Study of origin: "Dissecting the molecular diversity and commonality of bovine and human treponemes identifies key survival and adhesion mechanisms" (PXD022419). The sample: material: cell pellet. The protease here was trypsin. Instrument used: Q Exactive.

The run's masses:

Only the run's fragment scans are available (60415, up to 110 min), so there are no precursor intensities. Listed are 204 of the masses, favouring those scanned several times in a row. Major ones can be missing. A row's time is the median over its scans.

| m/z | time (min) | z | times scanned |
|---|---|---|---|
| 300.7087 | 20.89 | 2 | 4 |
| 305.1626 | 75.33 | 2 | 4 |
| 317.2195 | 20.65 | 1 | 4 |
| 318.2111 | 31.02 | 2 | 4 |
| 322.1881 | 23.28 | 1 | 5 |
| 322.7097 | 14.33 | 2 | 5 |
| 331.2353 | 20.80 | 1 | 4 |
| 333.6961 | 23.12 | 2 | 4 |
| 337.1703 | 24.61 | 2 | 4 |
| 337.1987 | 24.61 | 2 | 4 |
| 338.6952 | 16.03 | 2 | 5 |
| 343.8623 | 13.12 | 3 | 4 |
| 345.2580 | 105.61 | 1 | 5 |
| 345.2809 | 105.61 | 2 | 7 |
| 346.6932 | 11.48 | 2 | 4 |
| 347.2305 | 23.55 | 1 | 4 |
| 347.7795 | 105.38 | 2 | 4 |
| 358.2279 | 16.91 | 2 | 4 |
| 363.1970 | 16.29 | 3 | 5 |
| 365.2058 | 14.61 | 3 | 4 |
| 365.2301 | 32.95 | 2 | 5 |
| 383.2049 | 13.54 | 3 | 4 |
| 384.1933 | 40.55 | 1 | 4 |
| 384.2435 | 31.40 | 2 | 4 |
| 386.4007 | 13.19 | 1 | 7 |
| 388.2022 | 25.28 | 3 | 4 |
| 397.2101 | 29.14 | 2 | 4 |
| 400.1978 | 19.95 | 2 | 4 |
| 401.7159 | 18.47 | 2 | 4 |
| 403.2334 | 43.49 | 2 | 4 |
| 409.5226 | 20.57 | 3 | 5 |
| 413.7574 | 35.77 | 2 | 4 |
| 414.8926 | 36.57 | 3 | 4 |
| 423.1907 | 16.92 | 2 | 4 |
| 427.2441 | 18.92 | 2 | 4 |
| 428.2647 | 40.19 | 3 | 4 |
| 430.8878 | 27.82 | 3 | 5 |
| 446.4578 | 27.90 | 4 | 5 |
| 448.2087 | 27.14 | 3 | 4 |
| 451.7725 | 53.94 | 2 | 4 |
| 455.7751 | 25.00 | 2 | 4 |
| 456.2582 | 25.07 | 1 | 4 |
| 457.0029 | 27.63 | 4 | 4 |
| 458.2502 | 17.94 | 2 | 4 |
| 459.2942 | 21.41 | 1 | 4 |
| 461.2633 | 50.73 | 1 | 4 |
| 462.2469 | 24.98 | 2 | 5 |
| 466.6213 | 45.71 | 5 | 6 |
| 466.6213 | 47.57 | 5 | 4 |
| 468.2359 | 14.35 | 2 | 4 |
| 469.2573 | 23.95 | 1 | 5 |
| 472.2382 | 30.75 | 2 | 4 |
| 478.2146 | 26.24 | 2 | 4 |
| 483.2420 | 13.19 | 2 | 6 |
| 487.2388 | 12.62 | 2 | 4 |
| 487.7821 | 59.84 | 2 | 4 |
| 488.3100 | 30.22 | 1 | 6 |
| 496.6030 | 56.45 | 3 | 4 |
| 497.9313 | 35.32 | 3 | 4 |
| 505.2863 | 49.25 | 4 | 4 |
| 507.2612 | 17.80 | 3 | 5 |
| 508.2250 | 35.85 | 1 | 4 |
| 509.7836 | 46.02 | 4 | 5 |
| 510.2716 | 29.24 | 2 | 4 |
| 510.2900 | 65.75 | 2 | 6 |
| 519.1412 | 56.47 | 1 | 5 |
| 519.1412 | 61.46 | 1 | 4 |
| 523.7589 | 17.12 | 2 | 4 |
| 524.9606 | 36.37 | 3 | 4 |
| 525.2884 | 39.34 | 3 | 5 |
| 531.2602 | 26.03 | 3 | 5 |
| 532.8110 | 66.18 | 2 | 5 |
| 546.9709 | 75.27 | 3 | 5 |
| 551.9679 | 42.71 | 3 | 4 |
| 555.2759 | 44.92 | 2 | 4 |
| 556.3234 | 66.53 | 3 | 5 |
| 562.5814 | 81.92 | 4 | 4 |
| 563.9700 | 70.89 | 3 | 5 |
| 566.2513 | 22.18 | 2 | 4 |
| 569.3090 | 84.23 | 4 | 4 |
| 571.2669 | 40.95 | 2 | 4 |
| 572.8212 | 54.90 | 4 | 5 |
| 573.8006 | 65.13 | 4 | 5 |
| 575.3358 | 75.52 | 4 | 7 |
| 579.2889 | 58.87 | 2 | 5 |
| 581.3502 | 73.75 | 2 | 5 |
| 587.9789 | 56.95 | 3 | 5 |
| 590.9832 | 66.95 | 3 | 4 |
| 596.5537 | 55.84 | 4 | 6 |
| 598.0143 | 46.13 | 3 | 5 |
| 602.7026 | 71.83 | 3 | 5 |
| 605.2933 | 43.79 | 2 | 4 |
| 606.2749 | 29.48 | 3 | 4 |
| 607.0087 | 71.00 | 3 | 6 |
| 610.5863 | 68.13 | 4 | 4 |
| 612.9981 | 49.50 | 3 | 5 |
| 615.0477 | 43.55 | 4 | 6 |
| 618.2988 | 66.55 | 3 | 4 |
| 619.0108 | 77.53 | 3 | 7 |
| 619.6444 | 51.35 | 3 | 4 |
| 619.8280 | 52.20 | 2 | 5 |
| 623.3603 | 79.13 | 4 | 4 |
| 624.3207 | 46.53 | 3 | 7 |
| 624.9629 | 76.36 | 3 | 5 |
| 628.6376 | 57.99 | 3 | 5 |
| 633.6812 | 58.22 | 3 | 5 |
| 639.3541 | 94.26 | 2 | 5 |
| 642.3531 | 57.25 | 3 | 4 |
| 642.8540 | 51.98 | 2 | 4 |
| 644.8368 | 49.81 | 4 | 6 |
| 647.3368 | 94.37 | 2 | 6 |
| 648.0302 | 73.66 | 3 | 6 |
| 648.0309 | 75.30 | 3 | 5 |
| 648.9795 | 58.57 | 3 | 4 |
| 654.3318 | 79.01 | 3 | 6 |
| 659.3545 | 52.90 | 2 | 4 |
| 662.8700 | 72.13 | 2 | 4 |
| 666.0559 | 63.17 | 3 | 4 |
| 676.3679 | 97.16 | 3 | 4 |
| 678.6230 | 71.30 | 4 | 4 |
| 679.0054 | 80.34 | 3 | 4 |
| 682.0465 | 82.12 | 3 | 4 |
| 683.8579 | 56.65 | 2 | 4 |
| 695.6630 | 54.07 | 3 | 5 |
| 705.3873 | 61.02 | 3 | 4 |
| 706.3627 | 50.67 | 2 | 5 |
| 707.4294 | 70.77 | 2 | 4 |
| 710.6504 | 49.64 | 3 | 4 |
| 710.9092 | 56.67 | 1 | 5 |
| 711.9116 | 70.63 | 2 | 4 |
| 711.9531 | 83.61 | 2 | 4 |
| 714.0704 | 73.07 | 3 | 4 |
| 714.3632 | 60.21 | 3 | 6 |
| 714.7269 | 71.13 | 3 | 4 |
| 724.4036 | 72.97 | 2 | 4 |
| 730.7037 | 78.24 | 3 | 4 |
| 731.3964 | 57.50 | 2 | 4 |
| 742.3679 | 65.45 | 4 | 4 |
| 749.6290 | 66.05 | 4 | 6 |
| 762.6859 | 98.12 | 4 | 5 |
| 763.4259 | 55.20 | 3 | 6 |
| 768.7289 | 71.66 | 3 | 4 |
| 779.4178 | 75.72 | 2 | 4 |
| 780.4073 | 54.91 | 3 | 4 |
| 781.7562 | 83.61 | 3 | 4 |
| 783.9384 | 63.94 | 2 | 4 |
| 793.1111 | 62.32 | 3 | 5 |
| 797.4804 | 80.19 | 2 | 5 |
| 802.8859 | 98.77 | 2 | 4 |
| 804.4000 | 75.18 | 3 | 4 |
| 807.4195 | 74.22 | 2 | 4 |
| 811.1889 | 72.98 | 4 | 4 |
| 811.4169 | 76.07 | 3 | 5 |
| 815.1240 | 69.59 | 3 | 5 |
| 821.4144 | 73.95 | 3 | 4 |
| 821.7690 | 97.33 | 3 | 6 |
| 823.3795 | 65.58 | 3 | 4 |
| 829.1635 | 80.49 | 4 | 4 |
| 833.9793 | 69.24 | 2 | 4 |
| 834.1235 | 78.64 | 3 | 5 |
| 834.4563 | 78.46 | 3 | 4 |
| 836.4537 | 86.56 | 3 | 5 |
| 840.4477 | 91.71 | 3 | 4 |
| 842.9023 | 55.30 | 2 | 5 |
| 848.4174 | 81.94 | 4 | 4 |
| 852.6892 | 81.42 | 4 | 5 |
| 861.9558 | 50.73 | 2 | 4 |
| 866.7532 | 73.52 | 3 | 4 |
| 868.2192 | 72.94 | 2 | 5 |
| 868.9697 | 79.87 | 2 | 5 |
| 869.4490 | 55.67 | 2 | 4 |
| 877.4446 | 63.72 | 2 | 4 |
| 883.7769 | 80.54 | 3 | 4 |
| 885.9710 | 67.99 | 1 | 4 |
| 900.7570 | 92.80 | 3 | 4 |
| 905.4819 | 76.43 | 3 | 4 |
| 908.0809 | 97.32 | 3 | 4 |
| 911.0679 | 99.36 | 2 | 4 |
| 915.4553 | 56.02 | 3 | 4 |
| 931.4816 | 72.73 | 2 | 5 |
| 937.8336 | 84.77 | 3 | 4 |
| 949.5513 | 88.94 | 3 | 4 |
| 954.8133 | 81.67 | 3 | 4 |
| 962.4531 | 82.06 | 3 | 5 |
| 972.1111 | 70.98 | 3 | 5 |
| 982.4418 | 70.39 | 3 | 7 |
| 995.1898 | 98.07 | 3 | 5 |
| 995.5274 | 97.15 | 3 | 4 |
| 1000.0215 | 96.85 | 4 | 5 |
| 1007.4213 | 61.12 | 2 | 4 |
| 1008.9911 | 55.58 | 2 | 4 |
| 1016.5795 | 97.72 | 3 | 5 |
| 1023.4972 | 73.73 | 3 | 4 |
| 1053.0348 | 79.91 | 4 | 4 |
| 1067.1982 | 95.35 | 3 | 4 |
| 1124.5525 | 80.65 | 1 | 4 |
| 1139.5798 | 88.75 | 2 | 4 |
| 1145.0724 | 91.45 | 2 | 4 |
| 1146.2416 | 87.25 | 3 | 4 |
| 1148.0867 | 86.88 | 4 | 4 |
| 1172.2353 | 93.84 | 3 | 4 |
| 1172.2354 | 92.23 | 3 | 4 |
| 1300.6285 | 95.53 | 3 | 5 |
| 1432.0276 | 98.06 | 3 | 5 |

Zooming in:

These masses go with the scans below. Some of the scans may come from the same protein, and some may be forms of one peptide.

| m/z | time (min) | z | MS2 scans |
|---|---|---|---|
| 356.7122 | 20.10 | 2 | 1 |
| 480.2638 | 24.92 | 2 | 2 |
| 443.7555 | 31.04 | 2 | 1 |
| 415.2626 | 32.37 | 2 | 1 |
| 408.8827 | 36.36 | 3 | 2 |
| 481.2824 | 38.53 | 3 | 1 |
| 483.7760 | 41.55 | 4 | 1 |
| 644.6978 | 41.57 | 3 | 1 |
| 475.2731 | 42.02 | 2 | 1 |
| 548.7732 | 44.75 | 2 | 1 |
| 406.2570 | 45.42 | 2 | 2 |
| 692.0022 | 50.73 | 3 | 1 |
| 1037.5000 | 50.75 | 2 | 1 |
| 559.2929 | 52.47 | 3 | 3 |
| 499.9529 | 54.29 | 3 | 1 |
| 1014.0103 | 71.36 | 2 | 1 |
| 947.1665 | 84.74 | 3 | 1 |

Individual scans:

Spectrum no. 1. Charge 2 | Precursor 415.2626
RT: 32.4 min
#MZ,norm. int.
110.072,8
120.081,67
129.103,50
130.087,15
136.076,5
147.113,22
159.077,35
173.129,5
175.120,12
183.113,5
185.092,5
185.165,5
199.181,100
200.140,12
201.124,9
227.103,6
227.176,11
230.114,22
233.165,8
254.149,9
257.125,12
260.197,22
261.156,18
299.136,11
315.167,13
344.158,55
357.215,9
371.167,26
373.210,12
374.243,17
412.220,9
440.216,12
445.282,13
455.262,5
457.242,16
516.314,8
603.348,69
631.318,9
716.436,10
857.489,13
Identified fragments: y1 +K 147.113, y2 +I 260.197, y3 +N 374.243, y4 +A 445.282, y5 +A 516.314, y6 +S 603.348, y7 +L 716.436, b2 +LL 227.176, y1-H2O 129.103, y1-NH3 130.087, y3-NH3 357.215, a2 199.181, int(SAA) 230.114, int(AAN) 257.125, int(SAAN) 344.158
Proposed peptides:
  LLSAANIK (prob. 0.99)
Source protein: Phosphohydrolase (FUT82_05020, A0AAE6IUC8, Treponema phagedenis)

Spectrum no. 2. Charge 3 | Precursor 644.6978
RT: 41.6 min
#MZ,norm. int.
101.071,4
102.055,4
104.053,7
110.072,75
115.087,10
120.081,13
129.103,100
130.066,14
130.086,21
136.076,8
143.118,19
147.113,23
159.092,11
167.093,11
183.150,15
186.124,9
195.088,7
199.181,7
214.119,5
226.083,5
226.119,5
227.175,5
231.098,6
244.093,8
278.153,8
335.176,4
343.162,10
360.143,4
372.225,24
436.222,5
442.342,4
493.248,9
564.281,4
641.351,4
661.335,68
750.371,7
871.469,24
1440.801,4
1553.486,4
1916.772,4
Identified fragments: y1 +K 147.113, y2 +M 278.153, y3 +G 335.176, y4 +T 436.222, y5 +G 493.248, y6 +A 564.281, y7 +P 661.335, y9 +PI 871.469, y1-H2O 129.103, y1-NH3 130.086, a2 143.118, int(GH-CO) 167.093, int(NV-CO) 186.124, int(GH) 195.088, int(II-CO) 199.181, int(NV) 214.119, int(EN-H2O) 226.083, int(PAG) 226.119, int(II) 227.175, int(EN) 244.093, int(ENV) 343.162, imm. E 102.055, imm. M 104.053, imm. H 110.072
Proposed peptides:
  GLKENVIIGHPIPAGTGMK (prob. 0.99)
Source protein: DNA-directed RNA polymerase subunit beta' (rpoC, A0AAE6M8H3, Treponema phagedenis)

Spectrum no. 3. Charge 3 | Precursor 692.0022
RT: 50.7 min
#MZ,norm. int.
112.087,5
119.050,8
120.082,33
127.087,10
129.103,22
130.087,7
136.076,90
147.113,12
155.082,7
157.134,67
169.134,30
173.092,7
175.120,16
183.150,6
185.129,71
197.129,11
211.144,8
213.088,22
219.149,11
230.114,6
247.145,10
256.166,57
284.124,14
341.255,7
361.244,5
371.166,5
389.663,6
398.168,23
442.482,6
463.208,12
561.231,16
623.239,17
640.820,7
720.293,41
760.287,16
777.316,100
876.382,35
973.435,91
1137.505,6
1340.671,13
Identified fragments: y1 +R 175.120, y4 +GAC(cam) 463.208, y5 +C(cam) 623.239, y6 +P 720.293, y7 +G 777.316, y8 +V 876.382, y9 +P 973.435, b2 +AI 185.129, b3 +A 256.166, y7-NH3 760.287, a2 157.134, int(GP-CO) 127.087, int(GP) 155.082, int(PV-CO) 169.134, int(AT) 173.092, int(PV) 197.129, int(PD) 213.088, int(PDA) 284.124, int(PDAN) 398.168, int(PDANY) 561.231, imm. R-NH3 112.087, imm. Y 136.076
Proposed peptides:
  AIAIATPDANYPVGPC(cam)GAC(cam)R (prob. 0.90)
Source protein: Cytidine deaminase (cdd, A0A0B7GU27, Treponema phagedenis)

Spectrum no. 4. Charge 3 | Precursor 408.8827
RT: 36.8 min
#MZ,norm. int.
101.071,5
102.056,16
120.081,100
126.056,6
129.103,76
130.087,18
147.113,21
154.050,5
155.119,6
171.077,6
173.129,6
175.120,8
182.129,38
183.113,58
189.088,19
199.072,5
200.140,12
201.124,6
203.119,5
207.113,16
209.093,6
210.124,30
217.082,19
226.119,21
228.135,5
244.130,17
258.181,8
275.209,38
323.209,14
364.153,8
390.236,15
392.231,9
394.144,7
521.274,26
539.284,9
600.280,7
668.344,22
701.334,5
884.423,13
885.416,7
Identified fragments: y1 +K 147.113, y2 +K 275.209, y3 +D 390.236, y4 +M 521.274, y5 +F 668.344, y7 +SE 884.423, b2 +QV 228.135, y1-H2O 129.103, y1-NH3 130.087, y2-NH3 258.181, b2-H2O 210.124, b3-H2O 323.209, b5-H2O 539.284, a1 101.071, a2 200.140, int(IS-CO) 173.129, int(IS-H2O) 183.113, int(SE-CO) 189.088, int(SE-H2O) 199.072, int(IS) 201.124, int(SE) 217.082, int(DK) 244.130, int(SEF) 364.153, int(FMD) 394.144, imm. E 102.056, imm. F 120.081
Proposed peptides:
  QVISEFMDKK (prob. 0.99)
Source protein: Cytidine deaminase (cdd, A0A0B7GU27, Treponema phagedenis)

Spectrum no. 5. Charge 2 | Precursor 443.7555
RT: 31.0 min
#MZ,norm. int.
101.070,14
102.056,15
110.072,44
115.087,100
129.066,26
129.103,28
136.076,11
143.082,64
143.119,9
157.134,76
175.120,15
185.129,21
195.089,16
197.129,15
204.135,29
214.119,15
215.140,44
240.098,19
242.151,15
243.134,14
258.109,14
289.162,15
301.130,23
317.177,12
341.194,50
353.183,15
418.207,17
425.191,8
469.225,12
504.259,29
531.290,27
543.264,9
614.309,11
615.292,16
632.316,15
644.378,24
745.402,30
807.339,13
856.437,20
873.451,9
Identified fragments: y1 +R 175.120, y2 +N 289.162, y3 +E 418.207, y4 +I 531.290, y5 +I 644.378, b2 +EI 243.134, a1 102.056, a2 215.140
Proposed peptides:
  EIIIENR (prob. 0.85)
  none of these (prob. 0.15)
Source protein: Phosphohydrolase (FUT82_05020, A0AAE6IUC8, Treponema phagedenis)
Looks chimeric with: AAAIEQLQYHGK (3+), giving b2 143.082, y2 204.135, b3 214.119, y3 341.194, y4 504.259, y5 632.316, y6 745.402

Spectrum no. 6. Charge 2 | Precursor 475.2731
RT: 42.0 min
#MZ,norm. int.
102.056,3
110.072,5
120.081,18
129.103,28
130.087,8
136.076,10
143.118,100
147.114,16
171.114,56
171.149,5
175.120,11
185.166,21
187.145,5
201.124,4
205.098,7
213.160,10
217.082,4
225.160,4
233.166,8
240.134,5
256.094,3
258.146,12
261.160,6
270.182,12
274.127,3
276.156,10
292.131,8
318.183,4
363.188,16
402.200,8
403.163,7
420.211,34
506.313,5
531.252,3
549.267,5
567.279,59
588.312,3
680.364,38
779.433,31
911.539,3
Identified fragments: y1 +K 147.114, y2 +E 276.156, y3 +S 363.188, y4 +G 420.211, y5 +F 567.279, y6 +L 680.364, y7 +V 779.433, b2 +AV 171.114, b3 +V 270.182, y1-H2O 129.103, y1-NH3 130.087, y2-H2O 258.146, y4-H2O 402.200, y5-H2O 549.267, a2 143.118, int(VL-CO) 185.166, int(FG) 205.098, int(VL) 213.160, int(SE) 217.082, int(LF-CO) 233.166, int(LF) 261.160, int(FGS) 292.131, int(LFG) 318.183, imm. E 102.056, imm. F 120.081
Proposed peptides:
  AVVLFGSEK (prob. 0.99)
Source protein: Cytidine deaminase (cdd, A0A0B7GU27, Treponema phagedenis)

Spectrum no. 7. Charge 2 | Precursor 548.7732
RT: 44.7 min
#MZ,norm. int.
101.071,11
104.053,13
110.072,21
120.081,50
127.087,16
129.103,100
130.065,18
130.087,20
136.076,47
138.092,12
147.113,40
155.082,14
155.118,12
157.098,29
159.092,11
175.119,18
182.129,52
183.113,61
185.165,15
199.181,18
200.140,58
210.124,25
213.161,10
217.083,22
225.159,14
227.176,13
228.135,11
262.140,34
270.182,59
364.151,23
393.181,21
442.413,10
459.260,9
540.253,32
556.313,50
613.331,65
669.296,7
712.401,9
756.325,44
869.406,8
Relative to scan 4, the neutral mass is about 128.09 Da lighter. The peaks in common include scan 4's b2 and y1. Moved by the same mass: that scan's y3 to 262.140 (y2 here), y4 to 393.181 (y3 here), y5 to 540.253 (y4 here), y7 to 756.325 (y6 here).
Identified fragments: y1 +K 147.113, y2 +D 262.140, y3 +M 393.181, y4 +F 540.253, y5 +E 669.296, y6 +S 756.325, y7 +I 869.406, b2 +QV 228.135, y1-H2O 129.103, y1-NH3 130.087, b2-H2O 210.124, a1 101.071, a2 200.140, int(SEF) 364.151, imm. M 104.053, imm. F 120.081
Proposed peptides:
  QVISEFMDK (prob. 0.99)
Source protein: Cytidine deaminase (cdd, A0A0B7GU27, Treponema phagedenis)
Looks chimeric with: GVLLVGPPGTGK (2+), giving b2 157.098, b3 270.182, y5 459.260, y6 556.313, y7 613.331, y8 712.401

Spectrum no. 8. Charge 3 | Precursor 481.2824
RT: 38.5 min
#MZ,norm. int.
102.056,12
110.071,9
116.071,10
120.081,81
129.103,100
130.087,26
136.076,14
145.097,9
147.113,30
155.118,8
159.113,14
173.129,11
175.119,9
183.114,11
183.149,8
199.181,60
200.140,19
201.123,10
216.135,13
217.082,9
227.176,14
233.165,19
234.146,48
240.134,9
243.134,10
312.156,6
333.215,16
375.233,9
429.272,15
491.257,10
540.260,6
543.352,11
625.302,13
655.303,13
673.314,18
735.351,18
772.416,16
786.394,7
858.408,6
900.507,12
Identified fragments: y1 +K 147.113, y2 +S 234.146, y3 +V 333.215, y5 +PI 543.352, y7 +DN 772.416, y8 +K 900.507, b2 +LL 227.176, y1-H2O 129.103, y1-NH3 130.087, y2-H2O 216.135, y4-NH3 429.272, a2 199.181, imm. E 102.056
Proposed peptides:
  LLESVKDNPIVSK (prob. 0.99)
Source protein: Phosphohydrolase (FUT82_05020, A0AAE6IUC8, Treponema phagedenis)

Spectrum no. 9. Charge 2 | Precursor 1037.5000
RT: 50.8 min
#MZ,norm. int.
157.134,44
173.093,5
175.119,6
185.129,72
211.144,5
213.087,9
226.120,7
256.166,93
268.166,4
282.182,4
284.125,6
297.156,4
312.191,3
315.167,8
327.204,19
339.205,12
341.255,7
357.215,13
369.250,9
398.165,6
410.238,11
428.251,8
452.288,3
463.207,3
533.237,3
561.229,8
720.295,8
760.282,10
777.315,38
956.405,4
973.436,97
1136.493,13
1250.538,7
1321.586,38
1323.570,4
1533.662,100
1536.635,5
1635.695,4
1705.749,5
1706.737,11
The same neutral mass as scan 3, at another charge and at about the same time. Recurring here: that scan's b2, b3, y1, y4, y6, y7 and y9.
Identified fragments: y1 +R 175.119, y4 +GAC(cam) 463.207, y6 +PC(cam) 720.295, y7 +G 777.315, y9 +PV 973.436, y10 +Y 1136.493, y11 +N 1250.538, y12 +A 1321.586, y14 +PD 1533.662, y16 +AT 1705.749, b2 +AI 185.129, b3 +A 256.166, b4 +I 369.250, y7-NH3 760.282, y9-NH3 956.405, a2 157.134, a4 341.255, int(AT) 173.093, int(PD) 213.087, int(PDA) 284.125, int(AIAT) 357.215, int(PDAN) 398.165, int(PDANY) 561.229
Proposed peptides:
  AIAIATPDANYPVGPC(cam)GAC(cam)R (prob. 0.98)
Source protein: Cytidine deaminase (cdd, A0A0B7GU27, Treponema phagedenis)

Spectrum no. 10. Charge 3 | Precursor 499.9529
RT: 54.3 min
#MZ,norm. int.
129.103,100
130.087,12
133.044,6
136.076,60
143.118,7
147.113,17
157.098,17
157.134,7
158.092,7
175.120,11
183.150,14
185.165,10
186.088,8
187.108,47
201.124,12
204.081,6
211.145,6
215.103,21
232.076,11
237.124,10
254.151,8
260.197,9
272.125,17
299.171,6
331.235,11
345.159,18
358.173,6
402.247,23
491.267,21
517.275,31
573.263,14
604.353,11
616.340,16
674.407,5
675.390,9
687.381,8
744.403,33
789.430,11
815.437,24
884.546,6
Identified fragments: y1 +R 175.120, y3 +NL 402.247, y4 +D 517.275, y5 +V 616.340, y6 +A 687.381, y7 +G 744.403, y8 +A 815.437, y1-NH3 158.092, a2 185.165, int(AGAV) 299.171, int(TNAA) 358.173
Proposed peptides:
  VLTNAAIAGAVDNLR (prob. 0.99)
Source protein: DNA-directed RNA polymerase subunit beta' (rpoC, A0AAE6M8H3, Treponema phagedenis)
Looks chimeric with: GVDVATYNALC(cam)AIK (3+), giving y1 147.113, b2 157.098, y2 260.197, b3 272.125, y3 331.235, y4 491.267, y5 604.353, y6 675.390, y7 789.430

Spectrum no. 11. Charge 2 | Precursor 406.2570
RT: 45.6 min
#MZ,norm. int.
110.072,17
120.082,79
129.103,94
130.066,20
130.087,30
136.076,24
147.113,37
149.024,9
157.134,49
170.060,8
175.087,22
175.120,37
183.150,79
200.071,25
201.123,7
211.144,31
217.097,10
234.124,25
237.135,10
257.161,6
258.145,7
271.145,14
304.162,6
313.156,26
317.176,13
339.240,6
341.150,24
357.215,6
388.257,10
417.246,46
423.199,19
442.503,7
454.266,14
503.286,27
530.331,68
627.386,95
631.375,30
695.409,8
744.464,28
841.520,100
Identified fragments: y1 +R 175.120, y2 +E 304.162, y3 +I 417.246, y4 +I 530.331, y5 +P 627.386, a2 157.134
Proposed peptides:
  ALPIIER (prob. 0.70)
  AIPLLER (prob. 0.25)
Source protein: Phosphohydrolase (FUT82_05020, A0AAE6IUC8, Treponema phagedenis)
Looks chimeric with: NFLPLKDLQK (3+), giving y1 147.113, y3 388.257, y4 503.286, y5 631.375, y6 744.464, y7 841.520

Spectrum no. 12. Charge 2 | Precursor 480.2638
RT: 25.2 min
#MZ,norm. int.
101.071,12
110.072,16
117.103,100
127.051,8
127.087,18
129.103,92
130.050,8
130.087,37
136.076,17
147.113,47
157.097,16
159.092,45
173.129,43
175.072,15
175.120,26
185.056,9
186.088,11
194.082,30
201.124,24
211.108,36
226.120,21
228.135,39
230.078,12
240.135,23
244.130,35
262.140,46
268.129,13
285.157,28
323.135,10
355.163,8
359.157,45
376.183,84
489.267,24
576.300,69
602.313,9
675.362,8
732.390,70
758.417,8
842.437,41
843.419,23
Identified fragments: y1 +K 147.113, y2 +D 262.140, y3 +N 376.183, y4 +I 489.267, y5 +S 576.300, y7 +GV 732.390, b2 +VQ 228.135, b3 +G 285.157, y1-H2O 129.103, y1-NH3 130.087, y2-H2O 244.130, y3-NH3 359.157, y8-H2O 842.437, y8-NH3 843.419, b2-NH3 211.108, b3-NH3 268.129, int(GV) 157.097, int(SI-CO) 173.129, int(QG) 186.088, int(SI) 201.124, int(ND) 230.078, imm. Q 101.071
Proposed peptides:
  VQGVSINDK (prob. 0.99)
Source protein: DNA-directed RNA polymerase subunit beta' (rpoC, A0AAE6M8H3, Treponema phagedenis)

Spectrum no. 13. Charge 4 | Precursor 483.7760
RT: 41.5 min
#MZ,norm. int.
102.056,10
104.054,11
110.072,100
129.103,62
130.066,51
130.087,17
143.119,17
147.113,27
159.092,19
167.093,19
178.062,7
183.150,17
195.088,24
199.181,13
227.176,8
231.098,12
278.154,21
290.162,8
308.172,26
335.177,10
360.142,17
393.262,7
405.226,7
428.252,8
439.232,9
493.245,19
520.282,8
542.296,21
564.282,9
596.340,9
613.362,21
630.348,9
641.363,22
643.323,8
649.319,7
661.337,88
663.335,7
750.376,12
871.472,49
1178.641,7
The same neutral mass as scan 2, at another charge and at about the same time. Shared peaks include that scan's y1, y2, y3, y5, y6, y7 and y9.
Identified fragments: y1 +K 147.113, y2 +M 278.154, y3 +G 335.177, y5 +GT 493.245, y6 +A 564.282, y7 +P 661.337, y9 +PI 871.472, y12 +IGH 1178.641, b4 428.252, b5 +N 542.296, b6 +V 641.363, y1-H2O 129.103, y1-NH3 130.087, y7-H2O 643.323, a2 143.119, int(GH-CO) 167.093, int(GH) 195.088, int(II-CO) 199.181, int(II) 227.176, int(IGH) 308.172, int(IGHP) 405.226, imm. E 102.056, imm. M 104.054, imm. H 110.072
Proposed peptides:
  GLKENVIIGHPIPAGTGMK (prob. 0.99)
Source protein: DNA-directed RNA polymerase subunit beta' (rpoC, A0AAE6M8H3, Treponema phagedenis)

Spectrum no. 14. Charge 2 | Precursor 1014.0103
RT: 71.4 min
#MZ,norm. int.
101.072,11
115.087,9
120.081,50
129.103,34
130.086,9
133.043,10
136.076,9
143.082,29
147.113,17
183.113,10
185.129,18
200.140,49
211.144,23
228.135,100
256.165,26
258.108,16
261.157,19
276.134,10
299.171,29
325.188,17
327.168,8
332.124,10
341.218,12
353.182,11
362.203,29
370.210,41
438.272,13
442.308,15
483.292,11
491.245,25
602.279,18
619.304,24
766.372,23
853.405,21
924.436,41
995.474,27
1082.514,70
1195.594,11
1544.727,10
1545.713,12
Identified fragments: y1 +K 147.113, y2 +N 261.157, y3 +T 362.203, y4 +E 491.245, y5 +Q 619.304, y6 +F 766.372, y7 +S 853.405, y8 +A 924.436, y9 +A 995.474, y10 +S 1082.514, y11 +I 1195.594, y14 +DSF 1544.727, b2 +AA 143.082, b3 +L 256.165, b4 +N 370.210, b5 +I 483.292, y1-H2O 129.103, y1-NH3 130.086, y5-NH3 602.279, b4-NH3 353.182, a2 115.087, int(AL) 185.129, int(LN-CO) 200.140, int(LN) 228.135, int(QE) 258.108, int(FQ) 276.134, int(ALN) 299.171, int(LNI) 341.218, imm. Q 101.072, imm. F 120.081
Proposed peptides:
  AALNIDSFISAASFQETNK (prob. 0.99)
Source protein: DNA-directed RNA polymerase subunit beta' (rpoC, A0AAE6M8H3, Treponema phagedenis)

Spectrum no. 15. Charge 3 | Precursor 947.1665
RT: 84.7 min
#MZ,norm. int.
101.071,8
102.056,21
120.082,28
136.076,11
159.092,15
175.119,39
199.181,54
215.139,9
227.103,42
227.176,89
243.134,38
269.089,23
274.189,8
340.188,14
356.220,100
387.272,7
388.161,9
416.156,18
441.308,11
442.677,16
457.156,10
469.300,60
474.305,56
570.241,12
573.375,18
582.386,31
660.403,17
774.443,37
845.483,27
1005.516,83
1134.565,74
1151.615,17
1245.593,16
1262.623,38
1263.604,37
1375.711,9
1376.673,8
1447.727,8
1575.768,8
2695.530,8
Identified fragments: y1 +R 175.119, y2 +V 274.189, y3 +I 387.272, y4 +S 474.305, y5 +V 573.375, y6 +S 660.403, y7 +N 774.443, y8 +A 845.483, y9 +C(cam) 1005.516, y10 +E 1134.565, y11 +Q 1262.623, y12 +L 1375.711, y14 +EA 1575.768, b2 +LL 227.176, b3 +E 356.220, b4 +I 469.300, b5 +L 582.386, b10 1151.615, y11-NH3 1245.593, a2 199.181, a4 441.308, int(LE-CO) 215.139, int(PE) 227.103, int(LE) 243.134, int(PEI) 340.188, int(DDPE) 457.156, imm. Q 101.071, imm. E 102.056
Proposed peptides:
  LLEILIDDPEIEALQEC(cam)ANSVSIVR (prob. 0.99)
Source protein: Phosphohydrolase (FUT82_05020, A0AAE6IUC8, Treponema phagedenis)

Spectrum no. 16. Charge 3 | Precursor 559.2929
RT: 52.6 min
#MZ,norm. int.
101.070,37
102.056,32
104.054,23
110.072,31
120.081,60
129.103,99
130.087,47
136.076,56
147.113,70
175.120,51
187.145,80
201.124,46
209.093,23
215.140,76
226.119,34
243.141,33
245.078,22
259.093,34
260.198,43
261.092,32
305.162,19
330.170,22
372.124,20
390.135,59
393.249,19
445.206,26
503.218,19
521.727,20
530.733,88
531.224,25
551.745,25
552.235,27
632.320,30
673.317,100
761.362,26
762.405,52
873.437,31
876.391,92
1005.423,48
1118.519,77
Identified fragments: y1 +K 147.113, y2 +I 260.198, y3(2+) +I 187.145, y6 +MEE 762.405, b4 445.206, b6 +LD 673.317, y1-H2O 129.103, y1-NH3 130.087, y7-NH3 873.437, b2-NH3 226.119, int(MEE-H2O) 372.124, int(MEE) 390.135, int(MEEI) 503.218, imm. Q 101.070, imm. E 102.056, imm. M 104.054
Proposed peptides:
  NKSDLDLQMEEIIK (prob. 0.99)
Source protein: DNA-directed RNA polymerase subunit beta' (rpoC, A0AAE6M8H3, Treponema phagedenis)

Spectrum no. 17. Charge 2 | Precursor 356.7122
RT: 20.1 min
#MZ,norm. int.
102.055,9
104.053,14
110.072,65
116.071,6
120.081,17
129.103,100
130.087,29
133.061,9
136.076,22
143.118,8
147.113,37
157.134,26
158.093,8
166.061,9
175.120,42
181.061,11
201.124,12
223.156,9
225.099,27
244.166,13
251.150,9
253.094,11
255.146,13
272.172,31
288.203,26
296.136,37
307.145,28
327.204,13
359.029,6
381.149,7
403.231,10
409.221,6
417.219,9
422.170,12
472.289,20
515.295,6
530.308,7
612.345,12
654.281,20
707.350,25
Identified fragments: no ion series assigned
Proposed peptides: not identified

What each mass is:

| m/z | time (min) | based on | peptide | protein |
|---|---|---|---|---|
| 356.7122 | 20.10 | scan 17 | unlabelled | - |
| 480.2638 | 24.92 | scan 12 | VQGVSINDK | rpoC |
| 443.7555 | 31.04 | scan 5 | EIIIENR | Phosphohydrolase (A0AAE6IUC8) |
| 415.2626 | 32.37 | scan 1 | LLSAANIK | Phosphohydrolase (A0AAE6IUC8) |
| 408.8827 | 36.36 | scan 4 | QVISEFMDKK | cdd |
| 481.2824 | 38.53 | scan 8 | LLESVKDNPIVSK | Phosphohydrolase (A0AAE6IUC8) |
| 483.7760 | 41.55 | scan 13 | GLKENVIIGHPIPAGTGMK | rpoC |
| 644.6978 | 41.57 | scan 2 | GLKENVIIGHPIPAGTGMK | rpoC |
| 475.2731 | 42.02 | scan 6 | AVVLFGSEK | cdd |
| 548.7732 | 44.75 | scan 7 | QVISEFMDK | cdd |
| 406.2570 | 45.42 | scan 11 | ALPIIER (I or L uncertain) | Phosphohydrolase (A0AAE6IUC8) |
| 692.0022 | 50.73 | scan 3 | AIAIATPDANYPVGPC(cam)GAC(cam)R | cdd |
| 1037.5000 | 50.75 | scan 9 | AIAIATPDANYPVGPC(cam)GAC(cam)R | cdd |
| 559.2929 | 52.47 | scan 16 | NKSDLDLQMEEIIK | rpoC |
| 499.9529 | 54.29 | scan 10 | VLTNAAIAGAVDNLR | rpoC |
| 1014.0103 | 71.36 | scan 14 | AALNIDSFISAASFQETNK | rpoC |
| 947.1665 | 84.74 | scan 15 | LLEILIDDPEIEALQEC(cam)ANSVSIVR | Phosphohydrolase (A0AAE6IUC8) |

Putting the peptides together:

- Scans 1, 5, 8, 11 and 15: 5 peptides of Phosphohydrolase (FUT82_05020, A0AAE6IUC8, Treponema phagedenis). These scans cover residues 6-50, 74-81 and 125-131 of its 268 residues.
- Scans 2, 10, 12, 13, 14 and 16: 5 peptides of DNA-directed RNA polymerase subunit beta' (rpoC, A0AAE6M8H3, Treponema phagedenis). These scans cover residues 1247-1255, 1316-1368 and 1379-1392 of its 1430 residues.
- Scans 3, 4, 6, 7 and 9: 4 peptides of Cytidine deaminase (cdd, A0A0B7GU27, Treponema phagedenis). These scans cover residues 76-114 of its 138 residues.